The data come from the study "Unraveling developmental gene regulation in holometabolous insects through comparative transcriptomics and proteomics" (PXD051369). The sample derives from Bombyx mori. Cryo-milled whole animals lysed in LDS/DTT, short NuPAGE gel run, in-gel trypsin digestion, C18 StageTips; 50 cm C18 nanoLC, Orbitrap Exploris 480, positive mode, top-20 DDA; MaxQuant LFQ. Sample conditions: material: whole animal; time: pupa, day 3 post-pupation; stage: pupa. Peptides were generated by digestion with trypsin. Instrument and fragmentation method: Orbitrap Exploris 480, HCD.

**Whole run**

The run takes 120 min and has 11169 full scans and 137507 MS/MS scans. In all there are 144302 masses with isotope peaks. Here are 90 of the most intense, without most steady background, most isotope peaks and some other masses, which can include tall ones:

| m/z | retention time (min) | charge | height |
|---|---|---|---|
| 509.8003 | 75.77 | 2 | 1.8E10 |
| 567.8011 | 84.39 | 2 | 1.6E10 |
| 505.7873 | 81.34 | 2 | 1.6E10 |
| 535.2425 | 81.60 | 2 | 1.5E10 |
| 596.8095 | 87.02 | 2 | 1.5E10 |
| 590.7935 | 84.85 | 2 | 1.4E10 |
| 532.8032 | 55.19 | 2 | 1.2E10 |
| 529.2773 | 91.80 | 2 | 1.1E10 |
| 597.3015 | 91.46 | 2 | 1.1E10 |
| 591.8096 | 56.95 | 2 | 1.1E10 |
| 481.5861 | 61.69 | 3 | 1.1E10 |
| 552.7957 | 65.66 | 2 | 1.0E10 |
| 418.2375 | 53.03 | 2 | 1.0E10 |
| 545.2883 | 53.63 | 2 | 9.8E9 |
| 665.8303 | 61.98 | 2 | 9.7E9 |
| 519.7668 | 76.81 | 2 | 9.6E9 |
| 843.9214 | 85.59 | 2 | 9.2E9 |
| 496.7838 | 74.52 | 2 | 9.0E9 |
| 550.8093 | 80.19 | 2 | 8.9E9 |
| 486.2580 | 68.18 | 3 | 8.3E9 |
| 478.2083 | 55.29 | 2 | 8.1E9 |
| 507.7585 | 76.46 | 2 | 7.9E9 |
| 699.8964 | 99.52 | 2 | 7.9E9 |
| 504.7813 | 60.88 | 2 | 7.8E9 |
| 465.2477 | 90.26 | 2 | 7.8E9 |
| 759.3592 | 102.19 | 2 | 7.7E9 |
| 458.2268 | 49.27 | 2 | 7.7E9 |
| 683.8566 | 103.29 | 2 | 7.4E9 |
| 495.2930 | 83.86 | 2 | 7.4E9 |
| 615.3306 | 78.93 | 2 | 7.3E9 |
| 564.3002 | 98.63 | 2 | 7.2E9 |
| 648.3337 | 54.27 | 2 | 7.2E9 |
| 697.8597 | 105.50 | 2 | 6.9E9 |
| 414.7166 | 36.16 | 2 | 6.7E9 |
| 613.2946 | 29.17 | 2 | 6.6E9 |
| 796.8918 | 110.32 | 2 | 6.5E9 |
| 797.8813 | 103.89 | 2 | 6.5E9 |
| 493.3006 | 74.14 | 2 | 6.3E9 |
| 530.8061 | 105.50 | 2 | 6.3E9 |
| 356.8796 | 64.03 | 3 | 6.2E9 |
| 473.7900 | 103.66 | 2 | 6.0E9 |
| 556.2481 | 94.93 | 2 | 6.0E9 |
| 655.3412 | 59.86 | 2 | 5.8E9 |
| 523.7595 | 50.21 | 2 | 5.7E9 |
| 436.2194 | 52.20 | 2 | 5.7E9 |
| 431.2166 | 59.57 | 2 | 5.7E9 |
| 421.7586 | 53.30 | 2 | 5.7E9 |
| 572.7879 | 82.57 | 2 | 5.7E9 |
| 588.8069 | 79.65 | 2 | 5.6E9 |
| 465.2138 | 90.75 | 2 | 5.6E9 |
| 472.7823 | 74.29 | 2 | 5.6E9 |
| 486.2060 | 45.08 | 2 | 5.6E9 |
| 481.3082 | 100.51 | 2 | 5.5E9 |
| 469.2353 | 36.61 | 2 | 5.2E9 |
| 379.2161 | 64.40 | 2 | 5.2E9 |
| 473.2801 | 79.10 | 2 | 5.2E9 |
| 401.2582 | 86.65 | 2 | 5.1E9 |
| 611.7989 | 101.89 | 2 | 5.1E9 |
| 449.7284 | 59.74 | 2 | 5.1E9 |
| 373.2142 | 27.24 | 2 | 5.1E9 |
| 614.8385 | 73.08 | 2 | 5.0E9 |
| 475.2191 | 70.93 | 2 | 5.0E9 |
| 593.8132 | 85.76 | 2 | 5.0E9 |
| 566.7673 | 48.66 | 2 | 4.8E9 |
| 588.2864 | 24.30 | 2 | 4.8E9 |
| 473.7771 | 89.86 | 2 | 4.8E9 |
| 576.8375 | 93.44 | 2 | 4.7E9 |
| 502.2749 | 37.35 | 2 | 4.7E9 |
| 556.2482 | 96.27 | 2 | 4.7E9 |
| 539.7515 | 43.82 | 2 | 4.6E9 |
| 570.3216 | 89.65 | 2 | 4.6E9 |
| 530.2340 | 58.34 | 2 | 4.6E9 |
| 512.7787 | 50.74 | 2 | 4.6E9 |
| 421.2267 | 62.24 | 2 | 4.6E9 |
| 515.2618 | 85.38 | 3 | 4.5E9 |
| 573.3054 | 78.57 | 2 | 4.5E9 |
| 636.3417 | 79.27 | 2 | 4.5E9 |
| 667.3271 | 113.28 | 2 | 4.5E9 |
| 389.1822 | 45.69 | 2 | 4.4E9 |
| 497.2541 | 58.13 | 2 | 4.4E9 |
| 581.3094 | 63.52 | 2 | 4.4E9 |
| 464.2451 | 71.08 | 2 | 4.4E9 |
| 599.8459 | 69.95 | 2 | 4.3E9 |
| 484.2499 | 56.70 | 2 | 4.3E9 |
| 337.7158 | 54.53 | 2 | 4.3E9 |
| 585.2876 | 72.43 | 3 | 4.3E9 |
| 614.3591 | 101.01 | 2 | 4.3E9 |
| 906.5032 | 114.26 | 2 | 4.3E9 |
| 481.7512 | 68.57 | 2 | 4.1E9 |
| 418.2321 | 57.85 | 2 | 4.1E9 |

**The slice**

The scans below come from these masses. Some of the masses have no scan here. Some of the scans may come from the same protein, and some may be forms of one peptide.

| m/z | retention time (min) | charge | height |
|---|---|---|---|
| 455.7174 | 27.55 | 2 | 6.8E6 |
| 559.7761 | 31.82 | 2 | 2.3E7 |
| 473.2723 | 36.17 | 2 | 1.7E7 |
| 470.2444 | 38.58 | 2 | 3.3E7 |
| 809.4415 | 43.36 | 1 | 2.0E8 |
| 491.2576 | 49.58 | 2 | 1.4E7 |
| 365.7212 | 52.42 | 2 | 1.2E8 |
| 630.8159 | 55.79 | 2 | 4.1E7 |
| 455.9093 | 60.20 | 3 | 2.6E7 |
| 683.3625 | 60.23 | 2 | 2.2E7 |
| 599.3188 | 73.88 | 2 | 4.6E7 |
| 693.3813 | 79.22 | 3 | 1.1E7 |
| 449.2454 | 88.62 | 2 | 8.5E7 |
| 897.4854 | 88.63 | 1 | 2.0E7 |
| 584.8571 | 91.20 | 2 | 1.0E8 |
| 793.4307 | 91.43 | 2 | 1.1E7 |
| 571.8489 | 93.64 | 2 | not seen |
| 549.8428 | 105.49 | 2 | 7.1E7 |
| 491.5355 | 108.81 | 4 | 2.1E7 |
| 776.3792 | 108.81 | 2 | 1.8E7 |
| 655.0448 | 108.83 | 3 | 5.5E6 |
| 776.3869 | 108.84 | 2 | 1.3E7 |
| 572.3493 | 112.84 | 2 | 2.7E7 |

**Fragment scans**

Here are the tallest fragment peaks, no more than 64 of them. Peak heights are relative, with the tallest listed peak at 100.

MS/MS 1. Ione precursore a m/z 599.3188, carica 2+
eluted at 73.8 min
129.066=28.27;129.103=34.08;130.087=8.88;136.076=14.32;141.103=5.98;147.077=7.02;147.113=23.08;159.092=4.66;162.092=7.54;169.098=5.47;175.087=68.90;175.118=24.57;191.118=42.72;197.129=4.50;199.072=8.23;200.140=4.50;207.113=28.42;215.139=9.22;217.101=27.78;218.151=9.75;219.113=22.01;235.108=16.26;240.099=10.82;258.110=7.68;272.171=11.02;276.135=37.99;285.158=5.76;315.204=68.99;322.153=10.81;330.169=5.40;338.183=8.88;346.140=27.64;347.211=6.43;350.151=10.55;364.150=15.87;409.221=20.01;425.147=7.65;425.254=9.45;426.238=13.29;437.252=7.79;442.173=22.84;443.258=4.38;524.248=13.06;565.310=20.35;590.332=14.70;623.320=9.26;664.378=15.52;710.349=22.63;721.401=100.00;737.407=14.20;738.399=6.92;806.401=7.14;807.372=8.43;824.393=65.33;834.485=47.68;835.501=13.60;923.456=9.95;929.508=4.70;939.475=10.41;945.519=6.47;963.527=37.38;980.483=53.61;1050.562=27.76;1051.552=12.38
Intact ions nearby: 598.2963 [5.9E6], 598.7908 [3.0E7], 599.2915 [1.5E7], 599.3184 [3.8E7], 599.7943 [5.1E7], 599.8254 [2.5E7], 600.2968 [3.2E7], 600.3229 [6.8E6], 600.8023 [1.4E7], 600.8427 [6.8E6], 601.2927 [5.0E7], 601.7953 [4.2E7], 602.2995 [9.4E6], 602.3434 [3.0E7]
Peaks accounted for: 136.08 [Y immonium]; 175.12 [y(1)]; 207.11 [a(2)]; 235.11 [b(2)]; 285.16 [int GVQ]; 330.17 [int SEL]; 338.18 [y(2)]; 346.14 [b(3)-H2O]; 364.15 [b(3)]; 437.25 [y(3)]; 565.31 [y(4)]; 664.38 [y(5)]; 721.40 [y(6)]; 834.49 [y(7)]; 945.52 [y(8)-H2O]; 963.53 [y(8)]; 1050.56 [y(9)]
Match: FSELGVQVYR [99%]
Protein: T-complex protein 11-like protein 1 (101737239, A0A8R2AJQ4)

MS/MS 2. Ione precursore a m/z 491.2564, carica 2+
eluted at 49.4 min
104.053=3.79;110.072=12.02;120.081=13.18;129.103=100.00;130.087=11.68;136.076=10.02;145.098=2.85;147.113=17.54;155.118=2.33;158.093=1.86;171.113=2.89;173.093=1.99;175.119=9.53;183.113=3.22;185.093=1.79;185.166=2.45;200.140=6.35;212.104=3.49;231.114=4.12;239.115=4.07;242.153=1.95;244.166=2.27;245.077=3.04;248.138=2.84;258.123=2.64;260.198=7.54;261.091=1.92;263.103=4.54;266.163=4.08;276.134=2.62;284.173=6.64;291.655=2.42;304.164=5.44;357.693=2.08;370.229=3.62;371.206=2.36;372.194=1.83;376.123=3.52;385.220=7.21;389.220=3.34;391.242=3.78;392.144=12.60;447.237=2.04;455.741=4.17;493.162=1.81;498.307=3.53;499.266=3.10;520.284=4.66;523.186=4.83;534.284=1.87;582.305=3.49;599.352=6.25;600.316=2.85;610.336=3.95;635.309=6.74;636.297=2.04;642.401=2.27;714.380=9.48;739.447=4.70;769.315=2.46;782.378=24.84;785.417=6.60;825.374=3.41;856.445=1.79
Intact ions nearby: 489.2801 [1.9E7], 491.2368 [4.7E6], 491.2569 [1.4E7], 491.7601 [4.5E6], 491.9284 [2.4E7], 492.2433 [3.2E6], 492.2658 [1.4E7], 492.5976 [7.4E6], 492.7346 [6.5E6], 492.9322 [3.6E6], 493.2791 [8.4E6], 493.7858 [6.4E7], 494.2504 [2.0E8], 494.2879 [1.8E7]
Peaks accounted for: 104.05 [M immonium]; 120.08 [F immonium]; 129.10 [y(1)-H2O]; 130.09 [y(1)-NH3]; 147.11 [y(1)]; 183.11 [b(2)-NH3]; 200.14 [b(2)]; 260.20 [y(2)]; 391.24 [y(3)]; 392.14 [int FDE]; 455.74 [y(7)++]; 520.28 [y(4)]; 523.19 [int FDEM]; 635.31 [y(5)]; 782.38 [y(6)]
Match: AKFDEMLK [99%]
Protein: T-complex protein 11-like protein 1 (101737239, A0A8R2AJQ4)

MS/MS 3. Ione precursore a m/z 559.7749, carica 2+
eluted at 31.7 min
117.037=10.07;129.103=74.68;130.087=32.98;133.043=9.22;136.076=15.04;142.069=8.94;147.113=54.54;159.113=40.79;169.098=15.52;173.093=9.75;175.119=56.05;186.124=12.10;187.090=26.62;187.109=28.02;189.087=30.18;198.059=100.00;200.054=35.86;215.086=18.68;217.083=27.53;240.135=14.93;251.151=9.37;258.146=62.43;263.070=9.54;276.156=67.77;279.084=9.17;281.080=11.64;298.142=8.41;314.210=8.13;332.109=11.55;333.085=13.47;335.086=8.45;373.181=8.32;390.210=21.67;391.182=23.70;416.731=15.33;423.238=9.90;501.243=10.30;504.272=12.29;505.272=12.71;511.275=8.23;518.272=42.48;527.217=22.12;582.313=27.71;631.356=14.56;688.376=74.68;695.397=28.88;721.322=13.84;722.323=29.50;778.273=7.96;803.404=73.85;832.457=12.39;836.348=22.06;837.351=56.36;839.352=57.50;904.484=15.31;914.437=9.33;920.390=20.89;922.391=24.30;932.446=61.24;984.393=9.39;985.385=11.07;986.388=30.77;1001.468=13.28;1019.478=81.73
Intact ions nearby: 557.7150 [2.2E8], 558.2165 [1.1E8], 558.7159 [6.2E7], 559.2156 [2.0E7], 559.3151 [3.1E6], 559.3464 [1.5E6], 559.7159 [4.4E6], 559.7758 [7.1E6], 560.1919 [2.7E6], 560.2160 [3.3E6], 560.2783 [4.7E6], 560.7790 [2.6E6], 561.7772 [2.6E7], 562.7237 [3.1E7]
Peaks accounted for: 159.11 [a(2)]; 169.10 [b(2)-H2O]; 175.12 [y(1)]; 187.11 [b(2)]; 298.14 [b(3)-H2O]; 332.11 [int SED]; 373.18 [y(3)-NH3]; 390.21 [y(3)]; 501.24 [y(4)-NH3]; 518.27 [y(4)]; 631.36 [y(5)]; 688.38 [y(6)]; 803.40 [y(7)]; 914.44 [y(8)-H2O]; 932.45 [y(8)]; 1001.47 [y(9)-H2O]; 1019.48 [y(9)]
Match: VSEDGLQNTR [99%]
Protein: T-complex protein 11-like protein 1 (101737239, A0A8R2AJQ4)

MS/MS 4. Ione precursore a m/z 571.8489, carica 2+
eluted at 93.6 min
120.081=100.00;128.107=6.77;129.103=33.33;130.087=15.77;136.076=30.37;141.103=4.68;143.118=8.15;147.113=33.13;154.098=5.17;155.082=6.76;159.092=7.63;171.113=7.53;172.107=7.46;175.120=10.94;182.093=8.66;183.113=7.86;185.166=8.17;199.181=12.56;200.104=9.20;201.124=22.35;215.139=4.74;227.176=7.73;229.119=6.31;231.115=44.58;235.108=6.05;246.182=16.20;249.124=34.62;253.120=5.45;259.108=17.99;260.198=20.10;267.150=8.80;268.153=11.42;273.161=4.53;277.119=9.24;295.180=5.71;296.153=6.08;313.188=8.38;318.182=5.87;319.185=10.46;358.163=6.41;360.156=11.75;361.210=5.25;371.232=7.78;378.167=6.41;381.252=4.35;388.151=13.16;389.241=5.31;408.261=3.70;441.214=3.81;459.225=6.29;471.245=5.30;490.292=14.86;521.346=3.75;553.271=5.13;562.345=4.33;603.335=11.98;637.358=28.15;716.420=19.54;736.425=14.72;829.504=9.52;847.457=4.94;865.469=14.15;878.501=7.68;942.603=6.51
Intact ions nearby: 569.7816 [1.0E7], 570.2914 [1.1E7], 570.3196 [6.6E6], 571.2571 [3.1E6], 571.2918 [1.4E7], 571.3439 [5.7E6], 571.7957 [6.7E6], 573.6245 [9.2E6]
Peaks accounted for: 129.10 [y(1)-H2O]; 130.09 [y(1)-NH3]; 147.11 [y(1)]; 172.11 [a(2)]; 182.09 [b(2)-H2O]; 200.10 [b(2)]; 246.18 [y(2)]; 295.18 [b(3)-H2O]; 313.19 [b(3)]; 358.16 [int LED]; 361.21 [y(3)]; 408.26 [b(4)-H2O]; 471.25 [int LLED]; 521.35 [b(5)-H2O]; 562.35 [prec-H2O++]; 603.34 [y(5)]; 716.42 [y(6)]; 829.50 [y(7)]; 878.50 [b(8)-H2O]
Match: QALILLEDVK picked at isotope +1 [99%]
Protein: T-complex protein 11-like protein 1 (101737239, A0A8R2AJQ4)

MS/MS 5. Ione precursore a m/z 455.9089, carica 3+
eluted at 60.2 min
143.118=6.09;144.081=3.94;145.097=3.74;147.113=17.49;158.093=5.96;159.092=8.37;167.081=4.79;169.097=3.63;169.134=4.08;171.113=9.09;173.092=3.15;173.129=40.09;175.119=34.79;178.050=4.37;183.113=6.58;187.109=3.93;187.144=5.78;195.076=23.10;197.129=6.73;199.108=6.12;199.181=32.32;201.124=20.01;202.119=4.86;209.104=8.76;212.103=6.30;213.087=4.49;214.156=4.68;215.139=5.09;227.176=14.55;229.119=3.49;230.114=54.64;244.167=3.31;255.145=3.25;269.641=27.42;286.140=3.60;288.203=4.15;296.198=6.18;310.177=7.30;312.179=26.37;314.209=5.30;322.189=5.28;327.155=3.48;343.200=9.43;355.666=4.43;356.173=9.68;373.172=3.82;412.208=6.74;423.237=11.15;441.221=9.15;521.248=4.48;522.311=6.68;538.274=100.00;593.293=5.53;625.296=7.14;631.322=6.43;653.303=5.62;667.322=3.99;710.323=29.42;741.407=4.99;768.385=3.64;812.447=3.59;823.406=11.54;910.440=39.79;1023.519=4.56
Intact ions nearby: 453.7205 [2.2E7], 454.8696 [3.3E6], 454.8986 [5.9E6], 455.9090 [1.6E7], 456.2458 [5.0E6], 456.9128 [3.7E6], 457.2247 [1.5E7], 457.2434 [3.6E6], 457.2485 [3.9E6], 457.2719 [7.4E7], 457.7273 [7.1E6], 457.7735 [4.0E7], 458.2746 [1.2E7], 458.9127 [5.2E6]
Peaks accounted for: 143.12 [int LG-CO]; 158.09 [y(1)-NH3]; 171.11 [int LG]; 173.13 [int IS-CO]; 175.12 [y(1)]; 183.11 [int IS-H2O]; 199.18 [int II-CO]; 201.12 [int IS]; 202.12 [a(2)]; 212.10 [b(2)-H2O]; 213.09 [b(2)-NH3]; 227.18 [int II]; 230.11 [b(2)]; 269.64 [y(4)++]; 286.14 [int LGD]; 296.20 [int IIS-H2O]; 312.18 [y(2)]; 314.21 [int IIS]; 327.16 [y(5)++]; 343.20 [b(3)]; 355.67 [y(6)++]; 373.17 [int SLGD]; 412.21 [y(7)++]; 441.22 [y(3)]; 521.25 [y(4)-NH3]; 538.27 [y(4)]; 653.30 [y(5)]; 710.32 [y(6)]; 823.41 [y(7)]; 910.44 [y(8)]; 1023.52 [y(9)]
Match: TQIISLGDPEHR [99%]
Protein: T-complex protein 11-like protein 1 (101737239, A0A8R2AJQ4)

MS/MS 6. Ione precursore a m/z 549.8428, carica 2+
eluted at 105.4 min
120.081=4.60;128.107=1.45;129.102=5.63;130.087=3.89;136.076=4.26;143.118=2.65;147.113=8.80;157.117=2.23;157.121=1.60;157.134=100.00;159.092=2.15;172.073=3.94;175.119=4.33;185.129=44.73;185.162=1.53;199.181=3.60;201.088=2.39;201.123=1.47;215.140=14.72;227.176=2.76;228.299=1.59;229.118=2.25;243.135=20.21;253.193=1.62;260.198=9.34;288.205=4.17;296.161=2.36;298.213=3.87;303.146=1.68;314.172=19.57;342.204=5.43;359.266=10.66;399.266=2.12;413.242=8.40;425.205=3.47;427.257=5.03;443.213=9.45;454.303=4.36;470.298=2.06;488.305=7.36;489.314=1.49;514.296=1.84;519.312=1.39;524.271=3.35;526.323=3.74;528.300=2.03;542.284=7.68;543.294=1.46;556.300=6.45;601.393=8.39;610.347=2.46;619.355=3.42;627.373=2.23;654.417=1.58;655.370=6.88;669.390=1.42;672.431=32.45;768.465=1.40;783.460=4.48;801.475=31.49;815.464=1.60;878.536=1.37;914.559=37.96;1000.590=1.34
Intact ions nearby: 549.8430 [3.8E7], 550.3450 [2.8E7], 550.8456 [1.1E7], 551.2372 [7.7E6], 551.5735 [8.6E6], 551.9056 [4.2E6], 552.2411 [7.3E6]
Peaks accounted for: 129.10 [y(1)-H2O]; 130.09 [y(1)-NH3]; 147.11 [y(1)]; 157.13 [a(2)]; 185.13 [b(2)]; 199.18 [int IL-CO]; 201.09 [int EA]; 201.12 [int EV-CO]; 215.14 [int LE-CO]; 227.18 [int IL]; 229.12 [int EV]; 243.14 [int LE]; 260.20 [y(2)]; 296.16 [int LEA-H2O]; 298.21 [b(3)]; 314.17 [int LEA]; 342.20 [int LEV]; 359.27 [y(3)]; 413.24 [int ALEV]; 427.26 [b(4)]; 443.21 [int EALE]; 470.30 [y(4)-H2O]; 488.31 [y(4)]; 601.39 [y(5)]; 654.42 [y(6)-H2O]; 672.43 [y(6)]; 783.46 [y(7)-H2O]; 801.48 [y(7)]; 914.56 [y(8)]
Match: AILEALEVLK [99%]
Protein: T-complex protein 11-like protein 1 (101737239, A0A8R2AJQ4)

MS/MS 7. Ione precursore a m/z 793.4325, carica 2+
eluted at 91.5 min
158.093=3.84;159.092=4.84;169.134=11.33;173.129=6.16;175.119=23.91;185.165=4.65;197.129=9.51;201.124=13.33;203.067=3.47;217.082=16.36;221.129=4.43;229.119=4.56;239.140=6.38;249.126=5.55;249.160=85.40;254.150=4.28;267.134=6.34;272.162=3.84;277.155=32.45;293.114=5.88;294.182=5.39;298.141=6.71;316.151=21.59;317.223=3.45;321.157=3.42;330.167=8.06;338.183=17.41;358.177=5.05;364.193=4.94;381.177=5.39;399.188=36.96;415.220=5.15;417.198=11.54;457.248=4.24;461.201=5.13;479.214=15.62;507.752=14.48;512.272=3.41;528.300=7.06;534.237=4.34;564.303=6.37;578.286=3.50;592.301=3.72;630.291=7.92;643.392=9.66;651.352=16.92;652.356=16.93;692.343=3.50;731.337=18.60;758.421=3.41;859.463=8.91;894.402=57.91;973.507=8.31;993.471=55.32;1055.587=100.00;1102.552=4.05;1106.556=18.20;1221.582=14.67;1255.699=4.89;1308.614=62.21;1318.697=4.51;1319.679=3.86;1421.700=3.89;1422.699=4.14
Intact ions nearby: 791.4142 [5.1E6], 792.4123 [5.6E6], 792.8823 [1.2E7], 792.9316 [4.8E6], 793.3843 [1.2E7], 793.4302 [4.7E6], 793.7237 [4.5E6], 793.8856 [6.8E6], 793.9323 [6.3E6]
Peaks accounted for: 158.09 [y(1)-NH3]; 175.12 [y(1)]; 217.08 [b(2)]; 298.14 [int DLS-H2O]; 316.15 [int DLS]; 330.17 [b(3)]; 399.19 [b(4)-H2O]; 417.20 [b(4)]; 512.27 [b(5)-H2O]; 528.30 [y(9)++]; 643.39 [y(5)]; 758.42 [y(6)]; 859.46 [y(7)]; 1055.59 [y(9)]; 1255.70 [y(11)]
Match: TDLSIPVTDQNIIR picked at isotope +1 [99%]
Protein: T-complex protein 11-like protein 1 (101737239, A0A8R2AJQ4)

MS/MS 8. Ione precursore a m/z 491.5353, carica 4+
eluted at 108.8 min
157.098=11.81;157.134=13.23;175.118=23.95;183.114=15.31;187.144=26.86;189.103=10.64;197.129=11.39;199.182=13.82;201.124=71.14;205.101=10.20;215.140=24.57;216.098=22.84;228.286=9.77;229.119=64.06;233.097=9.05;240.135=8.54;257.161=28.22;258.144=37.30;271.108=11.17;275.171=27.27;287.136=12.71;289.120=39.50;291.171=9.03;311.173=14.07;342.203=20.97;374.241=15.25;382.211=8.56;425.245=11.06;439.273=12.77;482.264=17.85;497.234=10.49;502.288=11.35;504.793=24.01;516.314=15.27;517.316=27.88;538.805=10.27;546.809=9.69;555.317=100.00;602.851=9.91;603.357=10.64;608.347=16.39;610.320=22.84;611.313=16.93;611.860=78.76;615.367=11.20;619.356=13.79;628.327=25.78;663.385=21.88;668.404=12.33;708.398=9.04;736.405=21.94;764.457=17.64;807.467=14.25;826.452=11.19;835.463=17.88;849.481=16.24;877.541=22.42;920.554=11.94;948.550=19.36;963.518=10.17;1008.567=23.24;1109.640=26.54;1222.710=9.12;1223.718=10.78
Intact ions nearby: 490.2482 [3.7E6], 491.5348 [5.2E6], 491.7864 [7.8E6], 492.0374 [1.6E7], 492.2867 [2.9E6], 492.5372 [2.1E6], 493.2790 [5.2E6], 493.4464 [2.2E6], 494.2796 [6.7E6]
Peaks accounted for: 187.14 [int TL-CO]; 197.13 [int TL-H2O]; 201.12 [a(2)]; 205.10 [int TM-CO]; 215.14 [int TL]; 216.10 [int NT]; 229.12 [b(2)]; 233.10 [int TM]; 257.16 [y(2)-H2O]; 258.14 [y(2)-NH3]; 275.17 [y(2)]; 287.14 [int ANT]; 342.20 [b(3)]; 374.24 [y(3)]; 439.27 [y(7)++]; 504.79 [y(8)++]; 546.81 [y(9)-NH3++]; 555.32 [y(9)++]; 602.85 [y(10)-H2O++]; 603.36 [y(10)-H2O++ isotope]; 608.35 [y(5)]; 610.32 [b(6)-H2O]; 611.31 [b(6)-NH3]; 611.86 [y(10)++]; 628.33 [b(6)]; 668.40 [y(11)++]; 764.46 [y(6)]; 877.54 [y(7)]; 1109.64 [y(9)]; 1222.71 [y(10)]; 1223.72 [y(10) isotope]
Match: LDLANTLITMIRPHVQK [99%]
Protein: T-complex protein 11-like protein 1 (101737239, A0A8R2AJQ4)

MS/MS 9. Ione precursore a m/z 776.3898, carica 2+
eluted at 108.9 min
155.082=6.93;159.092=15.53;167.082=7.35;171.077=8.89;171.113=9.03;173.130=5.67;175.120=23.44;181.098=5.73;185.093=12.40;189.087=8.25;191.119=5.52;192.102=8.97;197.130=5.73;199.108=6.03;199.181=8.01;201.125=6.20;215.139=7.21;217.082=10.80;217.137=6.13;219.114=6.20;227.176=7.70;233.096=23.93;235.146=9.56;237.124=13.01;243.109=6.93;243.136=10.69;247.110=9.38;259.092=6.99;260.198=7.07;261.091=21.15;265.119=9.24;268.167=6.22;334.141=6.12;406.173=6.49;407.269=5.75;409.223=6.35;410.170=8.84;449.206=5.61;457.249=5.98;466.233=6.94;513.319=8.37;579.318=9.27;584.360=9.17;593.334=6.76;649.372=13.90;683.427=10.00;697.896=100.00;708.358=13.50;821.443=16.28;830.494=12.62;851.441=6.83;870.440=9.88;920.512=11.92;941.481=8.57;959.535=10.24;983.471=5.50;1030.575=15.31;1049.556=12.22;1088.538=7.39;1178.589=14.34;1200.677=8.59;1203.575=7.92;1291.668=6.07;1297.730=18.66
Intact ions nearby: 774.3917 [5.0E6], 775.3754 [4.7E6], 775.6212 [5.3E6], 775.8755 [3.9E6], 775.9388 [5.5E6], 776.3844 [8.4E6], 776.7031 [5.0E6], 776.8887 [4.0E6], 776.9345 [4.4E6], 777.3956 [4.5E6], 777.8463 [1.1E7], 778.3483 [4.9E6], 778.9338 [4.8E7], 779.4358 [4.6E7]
Peaks accounted for: 233.10 [a(2)]; 260.20 [y(2)]; 261.09 [b(2)]; 407.27 [y(3)]; 593.33 [y(5)]; 708.36 [y(6)]; 821.44 [y(7)]; 920.51 [y(8)]; 1049.56 [y(9)]; 1178.59 [y(10)]
Match: EMIEEVIDADFIK [90%]
Protein: T-complex protein 11-like protein 1 (101737239, A0A8R2AJQ4)

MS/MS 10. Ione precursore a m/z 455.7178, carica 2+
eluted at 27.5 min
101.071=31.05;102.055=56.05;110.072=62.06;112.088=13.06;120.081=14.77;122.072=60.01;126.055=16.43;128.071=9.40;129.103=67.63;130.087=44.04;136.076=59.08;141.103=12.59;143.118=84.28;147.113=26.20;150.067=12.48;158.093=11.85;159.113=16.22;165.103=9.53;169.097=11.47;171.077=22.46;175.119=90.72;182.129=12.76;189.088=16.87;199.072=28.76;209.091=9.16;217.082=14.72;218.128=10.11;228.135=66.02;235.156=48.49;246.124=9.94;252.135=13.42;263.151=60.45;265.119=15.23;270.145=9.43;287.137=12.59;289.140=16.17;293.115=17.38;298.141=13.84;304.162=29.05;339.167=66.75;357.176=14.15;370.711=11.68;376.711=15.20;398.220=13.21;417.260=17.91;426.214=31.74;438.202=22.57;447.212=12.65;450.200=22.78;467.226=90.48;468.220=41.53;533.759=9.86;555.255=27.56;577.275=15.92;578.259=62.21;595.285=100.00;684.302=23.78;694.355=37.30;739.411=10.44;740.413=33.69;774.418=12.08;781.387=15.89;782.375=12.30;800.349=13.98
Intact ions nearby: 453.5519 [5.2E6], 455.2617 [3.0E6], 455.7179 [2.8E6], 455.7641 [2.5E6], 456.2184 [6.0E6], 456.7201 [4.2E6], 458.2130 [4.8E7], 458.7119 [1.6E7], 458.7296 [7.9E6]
Peaks accounted for: 101.07 [Q immonium]; 102.06 [a(1)]; 112.09 [R-NH3 immonium]; 136.08 [Y immonium]; 158.09 [y(1)-NH3]; 175.12 [y(1)]; 189.09 [a(2)]; 199.07 [b(2)-H2O]; 217.08 [b(2)]; 228.14 [int VQ]; 265.12 [int YE-CO]; 287.14 [y(2)-NH3]; 289.14 [y(4)-H2O++]; 293.12 [int YE]; 304.16 [y(2)]; 339.17 [y(5)-NH3++]; 450.20 [y(3)-NH3]; 467.23 [y(3)]; 577.28 [y(4)-H2O]; 578.26 [y(4)-NH3]; 595.29 [y(4)]; 694.36 [y(5)]; 781.39 [y(6)]
Match: ESVQYER [99%]
Protein: T-complex protein 11-like protein 1 (101737239, A0A8R2AJQ4)

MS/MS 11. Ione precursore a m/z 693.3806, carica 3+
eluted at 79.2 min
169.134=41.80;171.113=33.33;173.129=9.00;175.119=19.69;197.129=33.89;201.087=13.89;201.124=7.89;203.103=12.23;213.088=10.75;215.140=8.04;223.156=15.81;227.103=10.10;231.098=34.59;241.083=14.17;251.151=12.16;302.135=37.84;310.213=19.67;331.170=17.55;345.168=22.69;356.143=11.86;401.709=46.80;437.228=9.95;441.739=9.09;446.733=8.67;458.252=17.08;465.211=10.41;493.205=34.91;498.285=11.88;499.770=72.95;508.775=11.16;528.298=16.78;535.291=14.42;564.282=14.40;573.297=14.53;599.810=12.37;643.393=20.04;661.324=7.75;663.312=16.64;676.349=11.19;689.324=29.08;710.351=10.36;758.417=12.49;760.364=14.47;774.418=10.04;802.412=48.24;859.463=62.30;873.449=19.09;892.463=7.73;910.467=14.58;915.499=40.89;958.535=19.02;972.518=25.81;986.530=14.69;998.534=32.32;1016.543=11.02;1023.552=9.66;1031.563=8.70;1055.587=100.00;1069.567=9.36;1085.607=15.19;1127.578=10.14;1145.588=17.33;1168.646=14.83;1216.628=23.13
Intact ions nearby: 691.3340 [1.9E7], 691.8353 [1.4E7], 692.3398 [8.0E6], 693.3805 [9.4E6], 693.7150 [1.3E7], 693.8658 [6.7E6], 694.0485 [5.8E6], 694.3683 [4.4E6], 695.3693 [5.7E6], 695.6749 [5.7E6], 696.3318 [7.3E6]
Peaks accounted for: 175.12 [y(1)]; 223.16 [a(2)]; 251.15 [b(2)]; 310.21 [int IPV]; 446.73 [b(8)-H2O++]; 528.30 [y(9)++]; 643.39 [y(5)]; 710.35 [b(6)]; 758.42 [y(6)]; 859.46 [y(7)]; 892.46 [b(8)-H2O]; 910.47 [b(8)]; 958.54 [y(8)]; 1023.55 [b(9)]; 1055.59 [y(9)]
Match: HIDKTDLSIPVTDQNIIR [99%]
Protein: T-complex protein 11-like protein 1 (101737239, A0A8R2AJQ4)

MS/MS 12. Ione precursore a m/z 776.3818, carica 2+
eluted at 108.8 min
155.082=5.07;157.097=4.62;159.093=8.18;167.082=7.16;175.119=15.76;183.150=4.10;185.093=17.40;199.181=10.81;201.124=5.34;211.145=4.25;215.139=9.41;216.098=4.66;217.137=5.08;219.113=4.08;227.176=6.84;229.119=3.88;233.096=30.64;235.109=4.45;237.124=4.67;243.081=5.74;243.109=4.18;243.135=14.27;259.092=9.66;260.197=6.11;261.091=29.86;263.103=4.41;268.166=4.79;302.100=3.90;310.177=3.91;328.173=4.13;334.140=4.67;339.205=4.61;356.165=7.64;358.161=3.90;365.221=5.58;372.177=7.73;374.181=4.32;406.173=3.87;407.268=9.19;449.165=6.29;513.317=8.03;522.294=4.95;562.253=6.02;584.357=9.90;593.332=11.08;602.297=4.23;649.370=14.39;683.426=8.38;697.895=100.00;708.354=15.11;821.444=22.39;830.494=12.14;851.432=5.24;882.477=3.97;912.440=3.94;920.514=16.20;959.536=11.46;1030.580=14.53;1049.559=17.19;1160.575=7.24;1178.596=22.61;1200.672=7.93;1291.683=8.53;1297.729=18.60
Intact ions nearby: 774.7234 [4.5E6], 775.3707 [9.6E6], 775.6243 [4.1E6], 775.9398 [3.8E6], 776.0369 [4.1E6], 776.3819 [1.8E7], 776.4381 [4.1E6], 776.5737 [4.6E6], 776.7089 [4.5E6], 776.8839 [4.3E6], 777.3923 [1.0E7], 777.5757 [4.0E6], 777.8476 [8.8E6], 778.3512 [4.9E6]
Same precursor as scan 9 and at about the same time. The peaks in common include that scan's y(2), y(3), y(5), y(6), y(7), y(8), y(9) and y(10).
Peaks accounted for: 233.10 [a(2)]; 243.08 [b(2)-H2O]; 260.20 [y(2)]; 261.09 [b(2)]; 302.10 [int DAD]; 334.14 [int ADF]; 356.17 [b(3)-H2O]; 358.16 [int EEV]; 372.18 [int IEE]; 374.18 [b(3)]; 407.27 [y(3)]; 522.29 [y(4)]; 593.33 [y(5)]; 708.35 [y(6)]; 821.44 [y(7)]; 920.51 [y(8)]; 1049.56 [y(9)]; 1160.58 [y(10)-H2O]; 1178.60 [y(10)]; 1291.68 [y(11)]
Match: EMIEEVIDADFIK [99%]
Protein: T-complex protein 11-like protein 1 (101737239, A0A8R2AJQ4)

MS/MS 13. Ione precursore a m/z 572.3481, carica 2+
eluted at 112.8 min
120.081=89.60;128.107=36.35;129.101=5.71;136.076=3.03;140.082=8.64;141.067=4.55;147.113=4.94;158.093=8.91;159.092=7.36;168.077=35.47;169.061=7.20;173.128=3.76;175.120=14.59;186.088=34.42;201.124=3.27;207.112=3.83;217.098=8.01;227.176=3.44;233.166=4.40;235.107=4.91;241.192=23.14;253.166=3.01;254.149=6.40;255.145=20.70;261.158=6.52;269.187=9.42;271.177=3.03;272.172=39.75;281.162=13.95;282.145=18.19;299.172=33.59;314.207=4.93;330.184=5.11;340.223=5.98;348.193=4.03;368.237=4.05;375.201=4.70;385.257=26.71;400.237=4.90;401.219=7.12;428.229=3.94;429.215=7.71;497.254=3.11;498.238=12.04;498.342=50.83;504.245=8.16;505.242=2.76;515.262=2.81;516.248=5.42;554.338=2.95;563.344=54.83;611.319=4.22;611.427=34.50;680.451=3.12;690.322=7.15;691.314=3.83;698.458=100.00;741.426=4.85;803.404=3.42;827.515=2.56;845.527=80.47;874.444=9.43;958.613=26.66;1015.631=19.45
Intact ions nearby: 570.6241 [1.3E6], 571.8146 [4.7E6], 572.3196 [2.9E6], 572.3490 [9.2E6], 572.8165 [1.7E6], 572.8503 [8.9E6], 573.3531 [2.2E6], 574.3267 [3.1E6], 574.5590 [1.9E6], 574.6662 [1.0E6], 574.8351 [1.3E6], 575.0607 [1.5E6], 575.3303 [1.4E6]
Peaks accounted for: 120.08 [F immonium]; 158.09 [a(2)]; 168.08 [b(2)-H2O]; 169.06 [b(2)-NH3]; 173.13 [int SI-CO]; 175.12 [y(1)]; 186.09 [b(2)]; 201.12 [int SI]; 207.11 [int FS-CO]; 217.10 [int FS-H2O]; 227.18 [int IL]; 235.11 [int FS]; 255.15 [y(2)-NH3]; 271.18 [a(3)]; 272.17 [y(2)]; 281.16 [b(3)-H2O]; 282.15 [b(3)-NH3]; 299.17 [b(3)]; 314.21 [int SIL]; 330.18 [int LFS-H2O]; 348.19 [int LFS]; 385.26 [y(3)]; 428.23 [b(4)-H2O]; 429.22 [b(4)-NH3]; 498.34 [y(4)]; 515.26 [b(5)-H2O]; 516.25 [b(5)-NH3]; 563.34 [prec-H2O++]; 611.43 [y(5)]; 680.45 [y(6)-H2O]; 698.46 [y(6)]; 741.43 [b(7)-H2O]; 827.52 [y(7)-H2O]; 845.53 [y(7)]; 958.61 [y(8)]; 1015.63 [y(9)]
Match: QGLFSILLPR [99%]
Protein: T-complex protein 11-like protein 1 (101737239, A0A8R2AJQ4)

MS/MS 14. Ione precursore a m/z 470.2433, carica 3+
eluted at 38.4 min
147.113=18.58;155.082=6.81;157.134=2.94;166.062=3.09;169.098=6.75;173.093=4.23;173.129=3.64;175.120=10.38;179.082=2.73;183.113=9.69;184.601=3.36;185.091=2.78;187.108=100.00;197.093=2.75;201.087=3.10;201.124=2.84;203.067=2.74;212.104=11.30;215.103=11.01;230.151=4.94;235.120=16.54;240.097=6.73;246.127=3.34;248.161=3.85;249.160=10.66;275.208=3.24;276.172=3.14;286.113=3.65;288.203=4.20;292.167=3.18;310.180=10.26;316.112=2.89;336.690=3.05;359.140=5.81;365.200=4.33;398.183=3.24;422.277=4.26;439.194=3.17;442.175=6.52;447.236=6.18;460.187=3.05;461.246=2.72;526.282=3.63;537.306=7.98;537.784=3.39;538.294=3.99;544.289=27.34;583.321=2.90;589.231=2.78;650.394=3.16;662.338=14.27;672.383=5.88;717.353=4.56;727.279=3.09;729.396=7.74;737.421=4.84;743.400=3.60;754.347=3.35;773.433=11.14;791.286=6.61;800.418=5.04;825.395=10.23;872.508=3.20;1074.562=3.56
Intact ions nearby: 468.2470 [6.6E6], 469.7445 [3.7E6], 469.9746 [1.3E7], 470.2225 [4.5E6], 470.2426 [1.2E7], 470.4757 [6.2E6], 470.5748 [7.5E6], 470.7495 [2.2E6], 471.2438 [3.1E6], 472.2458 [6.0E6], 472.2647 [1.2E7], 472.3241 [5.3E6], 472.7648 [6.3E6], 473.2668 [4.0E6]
Peaks accounted for: 147.11 [y(1)]; 240.10 [b(2)-NH3]; 275.21 [y(2)]; 422.28 [y(3)]; 439.19 [b(4)-H2O]; 537.31 [y(4)]; 650.39 [y(5)]; 737.42 [y(6)]
Match: QQAETNSLDFKK [85%]
Protein: T-complex protein 11-like protein 1 (101737239, A0A8R2AJQ4)

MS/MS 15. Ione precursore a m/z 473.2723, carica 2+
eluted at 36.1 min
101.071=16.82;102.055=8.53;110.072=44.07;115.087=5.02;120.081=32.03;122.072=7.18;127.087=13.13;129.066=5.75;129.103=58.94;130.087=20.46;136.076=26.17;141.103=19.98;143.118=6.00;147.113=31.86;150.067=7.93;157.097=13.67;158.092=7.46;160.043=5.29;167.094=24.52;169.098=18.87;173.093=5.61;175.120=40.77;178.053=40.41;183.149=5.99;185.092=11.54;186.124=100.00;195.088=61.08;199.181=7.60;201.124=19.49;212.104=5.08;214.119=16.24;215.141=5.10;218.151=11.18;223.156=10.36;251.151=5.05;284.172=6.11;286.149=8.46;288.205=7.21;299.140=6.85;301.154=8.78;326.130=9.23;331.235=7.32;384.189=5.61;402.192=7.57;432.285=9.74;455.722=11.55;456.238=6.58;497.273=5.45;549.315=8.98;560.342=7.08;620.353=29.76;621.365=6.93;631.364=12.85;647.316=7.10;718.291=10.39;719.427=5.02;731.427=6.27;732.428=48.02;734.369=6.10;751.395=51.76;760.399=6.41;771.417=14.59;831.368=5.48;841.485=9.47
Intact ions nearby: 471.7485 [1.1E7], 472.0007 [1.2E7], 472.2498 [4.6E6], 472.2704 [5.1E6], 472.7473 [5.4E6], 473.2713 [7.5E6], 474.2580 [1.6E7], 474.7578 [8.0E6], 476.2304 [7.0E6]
Peaks accounted for: 101.07 [Q immonium]; 129.10 [y(1)-H2O]; 130.09 [y(1)-NH3]; 147.11 [y(1)]; 186.12 [a(2)]; 201.12 [y(2)-NH3]; 214.12 [b(2)]; 218.15 [y(2)]; 301.15 [int TAQ]; 331.24 [y(3)]; 432.29 [y(4)]; 560.34 [y(5)]; 732.43 [y(7)]
Match: NVTAQTLAK [99%]
Protein: T-complex protein 11-like protein 1 (101737239, A0A8R2AJQ4)
Looks chimeric with: GHMAFVQR [z=2] - 175.12 [y(1)]; 195.09 [b(2)]; 326.13 [b(3)]; 549.32 [y(4)]; 620.35 [y(5)]; 751.40 [y(6)]

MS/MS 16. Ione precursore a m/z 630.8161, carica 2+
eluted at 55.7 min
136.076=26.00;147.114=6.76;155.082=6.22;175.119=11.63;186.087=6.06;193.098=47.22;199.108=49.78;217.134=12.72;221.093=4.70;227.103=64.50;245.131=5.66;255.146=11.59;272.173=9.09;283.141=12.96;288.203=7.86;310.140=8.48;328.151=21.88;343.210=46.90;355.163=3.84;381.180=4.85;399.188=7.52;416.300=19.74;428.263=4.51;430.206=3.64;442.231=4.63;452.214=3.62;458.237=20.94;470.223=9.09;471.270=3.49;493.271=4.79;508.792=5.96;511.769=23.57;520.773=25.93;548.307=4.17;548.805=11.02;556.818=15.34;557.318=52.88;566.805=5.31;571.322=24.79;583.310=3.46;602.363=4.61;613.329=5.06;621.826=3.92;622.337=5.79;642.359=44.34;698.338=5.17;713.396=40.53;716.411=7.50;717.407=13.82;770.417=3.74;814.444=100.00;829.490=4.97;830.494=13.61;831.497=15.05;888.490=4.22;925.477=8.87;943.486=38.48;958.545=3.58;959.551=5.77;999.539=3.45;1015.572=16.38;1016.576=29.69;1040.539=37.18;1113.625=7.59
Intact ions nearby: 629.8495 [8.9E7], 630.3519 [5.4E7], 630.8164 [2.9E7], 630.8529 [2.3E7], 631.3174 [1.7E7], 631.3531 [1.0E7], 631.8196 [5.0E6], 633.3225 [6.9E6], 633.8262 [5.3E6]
Peaks accounted for: 136.08 [Y immonium]; 175.12 [y(1)]; 193.10 [a(2)]; 199.11 [int PE-CO]; 221.09 [b(2)]; 227.10 [int PE]; 255.15 [y(2)-NH3]; 272.17 [y(2)]; 310.14 [int PET-H2O]; 328.15 [int PET]; 343.21 [y(3)]; 399.19 [int PETA]; 458.24 [y(4)]; 470.22 [int PETAA]; 511.77 [y(10)-H2O++]; 520.77 [y(10)++]; 571.32 [y(5)]; 583.31 [int PETAAI]; 642.36 [y(6)]; 713.40 [y(7)]; 814.44 [y(8)]; 925.48 [y(9)-H2O]; 943.49 [y(9)]; 1040.54 [y(10)]
Match: GYPETAAIDAPR [99%]
Protein: T-complex protein 11-like protein 1 (101737239, A0A8R2AJQ4)
Looks chimeric with: FPGQLNADLRK [z=2] - 147.11 [y(1)]; 245.13 [b(2)]; 416.30 [y(3)]; 430.21 [b(4)]; 602.36 [y(5)]; 716.41 [y(6)]; 829.49 [y(7)]

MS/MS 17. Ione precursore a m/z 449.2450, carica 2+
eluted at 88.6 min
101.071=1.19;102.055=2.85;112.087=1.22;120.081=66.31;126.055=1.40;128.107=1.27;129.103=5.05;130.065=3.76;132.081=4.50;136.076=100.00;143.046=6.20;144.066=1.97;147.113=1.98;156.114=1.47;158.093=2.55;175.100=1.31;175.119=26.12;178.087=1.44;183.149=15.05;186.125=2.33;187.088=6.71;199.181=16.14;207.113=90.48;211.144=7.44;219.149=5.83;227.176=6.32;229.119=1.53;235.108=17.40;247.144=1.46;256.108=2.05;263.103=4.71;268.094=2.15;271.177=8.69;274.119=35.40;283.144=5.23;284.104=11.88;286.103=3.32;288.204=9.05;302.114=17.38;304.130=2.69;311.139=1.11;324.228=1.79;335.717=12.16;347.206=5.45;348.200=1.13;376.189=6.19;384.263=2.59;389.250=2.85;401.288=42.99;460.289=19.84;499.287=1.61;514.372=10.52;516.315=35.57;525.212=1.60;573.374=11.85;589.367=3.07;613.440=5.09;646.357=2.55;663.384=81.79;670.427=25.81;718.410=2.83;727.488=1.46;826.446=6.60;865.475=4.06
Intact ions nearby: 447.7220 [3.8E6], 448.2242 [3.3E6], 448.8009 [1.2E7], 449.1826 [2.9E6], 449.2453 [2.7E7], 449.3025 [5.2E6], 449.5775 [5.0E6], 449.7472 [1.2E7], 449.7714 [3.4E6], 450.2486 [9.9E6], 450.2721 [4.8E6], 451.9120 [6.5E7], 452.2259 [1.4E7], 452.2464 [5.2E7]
Peaks accounted for: 112.09 [R-NH3 immonium]; 120.08 [F immonium]; 136.08 [Y immonium]; 158.09 [y(1)-NH3]; 175.12 [y(1)]; 207.11 [a(2)]; 229.12 [int DI]; 235.11 [b(2)]; 263.10 [int FD]; 271.18 [y(2)-NH3]; 283.14 [int YF-CO]; 288.20 [y(2)]; 311.14 [int YF]; 376.19 [int FDI]; 384.26 [y(3)-NH3]; 401.29 [y(3)]; 499.29 [y(4)-NH3]; 516.32 [y(4)]; 646.36 [y(5)-NH3]; 663.38 [y(5)]; 826.45 [y(6)]
Match: AYFDILR [99%]
Protein: T-complex protein 11-like protein 1 (101737239, A0A8R2AJQ4)
Looks chimeric with: LLPLLATR [z=2] - 227.18 [b(2)]; 324.23 [b(3)]; 347.21 [y(3)]; 460.29 [y(4)]; 573.37 [y(5)]; 670.43 [y(6)]

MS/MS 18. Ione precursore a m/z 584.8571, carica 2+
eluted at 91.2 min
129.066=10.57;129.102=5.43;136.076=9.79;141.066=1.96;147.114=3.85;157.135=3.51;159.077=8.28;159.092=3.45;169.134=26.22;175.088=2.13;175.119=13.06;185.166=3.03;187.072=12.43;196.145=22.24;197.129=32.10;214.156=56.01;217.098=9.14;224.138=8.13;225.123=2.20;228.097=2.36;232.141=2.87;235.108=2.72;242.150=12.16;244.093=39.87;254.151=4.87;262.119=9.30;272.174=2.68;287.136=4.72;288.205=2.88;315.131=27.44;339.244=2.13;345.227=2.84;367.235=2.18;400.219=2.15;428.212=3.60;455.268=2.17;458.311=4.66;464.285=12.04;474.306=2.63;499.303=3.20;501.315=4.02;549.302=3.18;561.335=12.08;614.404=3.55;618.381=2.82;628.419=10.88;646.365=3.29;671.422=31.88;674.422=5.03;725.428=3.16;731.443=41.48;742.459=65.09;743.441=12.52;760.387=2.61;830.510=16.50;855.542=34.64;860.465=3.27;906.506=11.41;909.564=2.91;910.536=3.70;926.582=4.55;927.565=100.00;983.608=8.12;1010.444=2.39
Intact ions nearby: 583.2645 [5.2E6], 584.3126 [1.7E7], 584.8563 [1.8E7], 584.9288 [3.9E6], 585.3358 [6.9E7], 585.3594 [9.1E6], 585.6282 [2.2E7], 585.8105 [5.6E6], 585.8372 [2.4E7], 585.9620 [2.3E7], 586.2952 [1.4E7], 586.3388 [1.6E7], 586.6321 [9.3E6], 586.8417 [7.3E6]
Peaks accounted for: 175.12 [y(1)]; 214.16 [a(2)]; 224.14 [b(2)-H2O]; 225.12 [b(2)-NH3]; 242.15 [b(2)]; 254.15 [int PVG]; 367.24 [int IPVG]; 464.29 [y(9)++]; 474.31 [y(4)]; 561.34 [y(5)]; 674.42 [y(6)]; 731.44 [y(7)]; 830.51 [y(8)]; 910.54 [y(9)-NH3]; 927.57 [y(9)]
Match: QIPVGLSVLSR [98%]
Protein: T-complex protein 11-like protein 1 (101737239, A0A8R2AJQ4)
Looks chimeric with: RTIQFVDWC[+57.0215]PTGFK [z=3] - 147.11 [y(1)]; 499.30 [b(4)]; 549.30 [y(5)]; 646.37 [b(5)]; 860.47 [b(7)]; 1010.44 [y(8)]

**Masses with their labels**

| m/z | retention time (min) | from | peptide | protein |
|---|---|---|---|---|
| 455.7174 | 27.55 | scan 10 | ESVQYER | T-complex protein 11-like protein 1 (A0A8R2AJQ4) |
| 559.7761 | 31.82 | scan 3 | VSEDGLQNTR | T-complex protein 11-like protein 1 (A0A8R2AJQ4) |
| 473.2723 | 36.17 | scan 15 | NVTAQTLAK | T-complex protein 11-like protein 1 (A0A8R2AJQ4) |
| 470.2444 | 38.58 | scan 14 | QQAETNSLDFKK | T-complex protein 11-like protein 1 (A0A8R2AJQ4) |
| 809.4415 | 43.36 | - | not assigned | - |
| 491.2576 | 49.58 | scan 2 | AKFDEMLK | T-complex protein 11-like protein 1 (A0A8R2AJQ4) |
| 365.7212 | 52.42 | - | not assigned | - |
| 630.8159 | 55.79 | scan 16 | GYPETAAIDAPR | T-complex protein 11-like protein 1 (A0A8R2AJQ4) |
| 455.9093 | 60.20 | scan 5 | TQIISLGDPEHR | T-complex protein 11-like protein 1 (A0A8R2AJQ4) |
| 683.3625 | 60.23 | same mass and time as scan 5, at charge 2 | TQIISLGDPEHR | T-complex protein 11-like protein 1 (A0A8R2AJQ4) |
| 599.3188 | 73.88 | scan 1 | FSELGVQVYR | T-complex protein 11-like protein 1 (A0A8R2AJQ4) |
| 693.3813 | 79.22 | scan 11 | HIDKTDLSIPVTDQNIIR | T-complex protein 11-like protein 1 (A0A8R2AJQ4) |
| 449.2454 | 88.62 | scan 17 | AYFDILR | T-complex protein 11-like protein 1 (A0A8R2AJQ4) |
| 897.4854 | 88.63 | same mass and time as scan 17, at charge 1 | AYFDILR | T-complex protein 11-like protein 1 (A0A8R2AJQ4) |
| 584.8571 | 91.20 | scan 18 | QIPVGLSVLSR | T-complex protein 11-like protein 1 (A0A8R2AJQ4) |
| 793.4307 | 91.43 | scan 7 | TDLSIPVTDQNIIR picked at isotope +1 | T-complex protein 11-like protein 1 (A0A8R2AJQ4) |
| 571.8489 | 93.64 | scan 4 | QALILLEDVK picked at isotope +1 | T-complex protein 11-like protein 1 (A0A8R2AJQ4) |
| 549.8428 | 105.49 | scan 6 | AILEALEVLK | T-complex protein 11-like protein 1 (A0A8R2AJQ4) |
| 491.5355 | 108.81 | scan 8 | LDLANTLITMIRPHVQK | T-complex protein 11-like protein 1 (A0A8R2AJQ4) |
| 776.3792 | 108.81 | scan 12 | EMIEEVIDADFIK | T-complex protein 11-like protein 1 (A0A8R2AJQ4) |
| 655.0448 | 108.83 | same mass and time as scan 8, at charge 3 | LDLANTLITMIRPHVQK | T-complex protein 11-like protein 1 (A0A8R2AJQ4) |
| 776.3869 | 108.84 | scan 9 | EMIEEVIDADFIK | T-complex protein 11-like protein 1 (A0A8R2AJQ4) |
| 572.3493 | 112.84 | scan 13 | QGLFSILLPR | T-complex protein 11-like protein 1 (A0A8R2AJQ4) |

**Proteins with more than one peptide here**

- Scans 1, 2, 3, 4, 5, 6, 7, 8, 9, 10, 11, 12, 13, 14, 15, 16, 17 and 18: 17 peptides of T-complex protein 11-like protein 1 (101737239, A0A8R2AJQ4). These scans cover residues 109-115, 127-146, 152-176, 212-263, 269-295, 308-329, 411-422 and 447-457 of its 492 residues.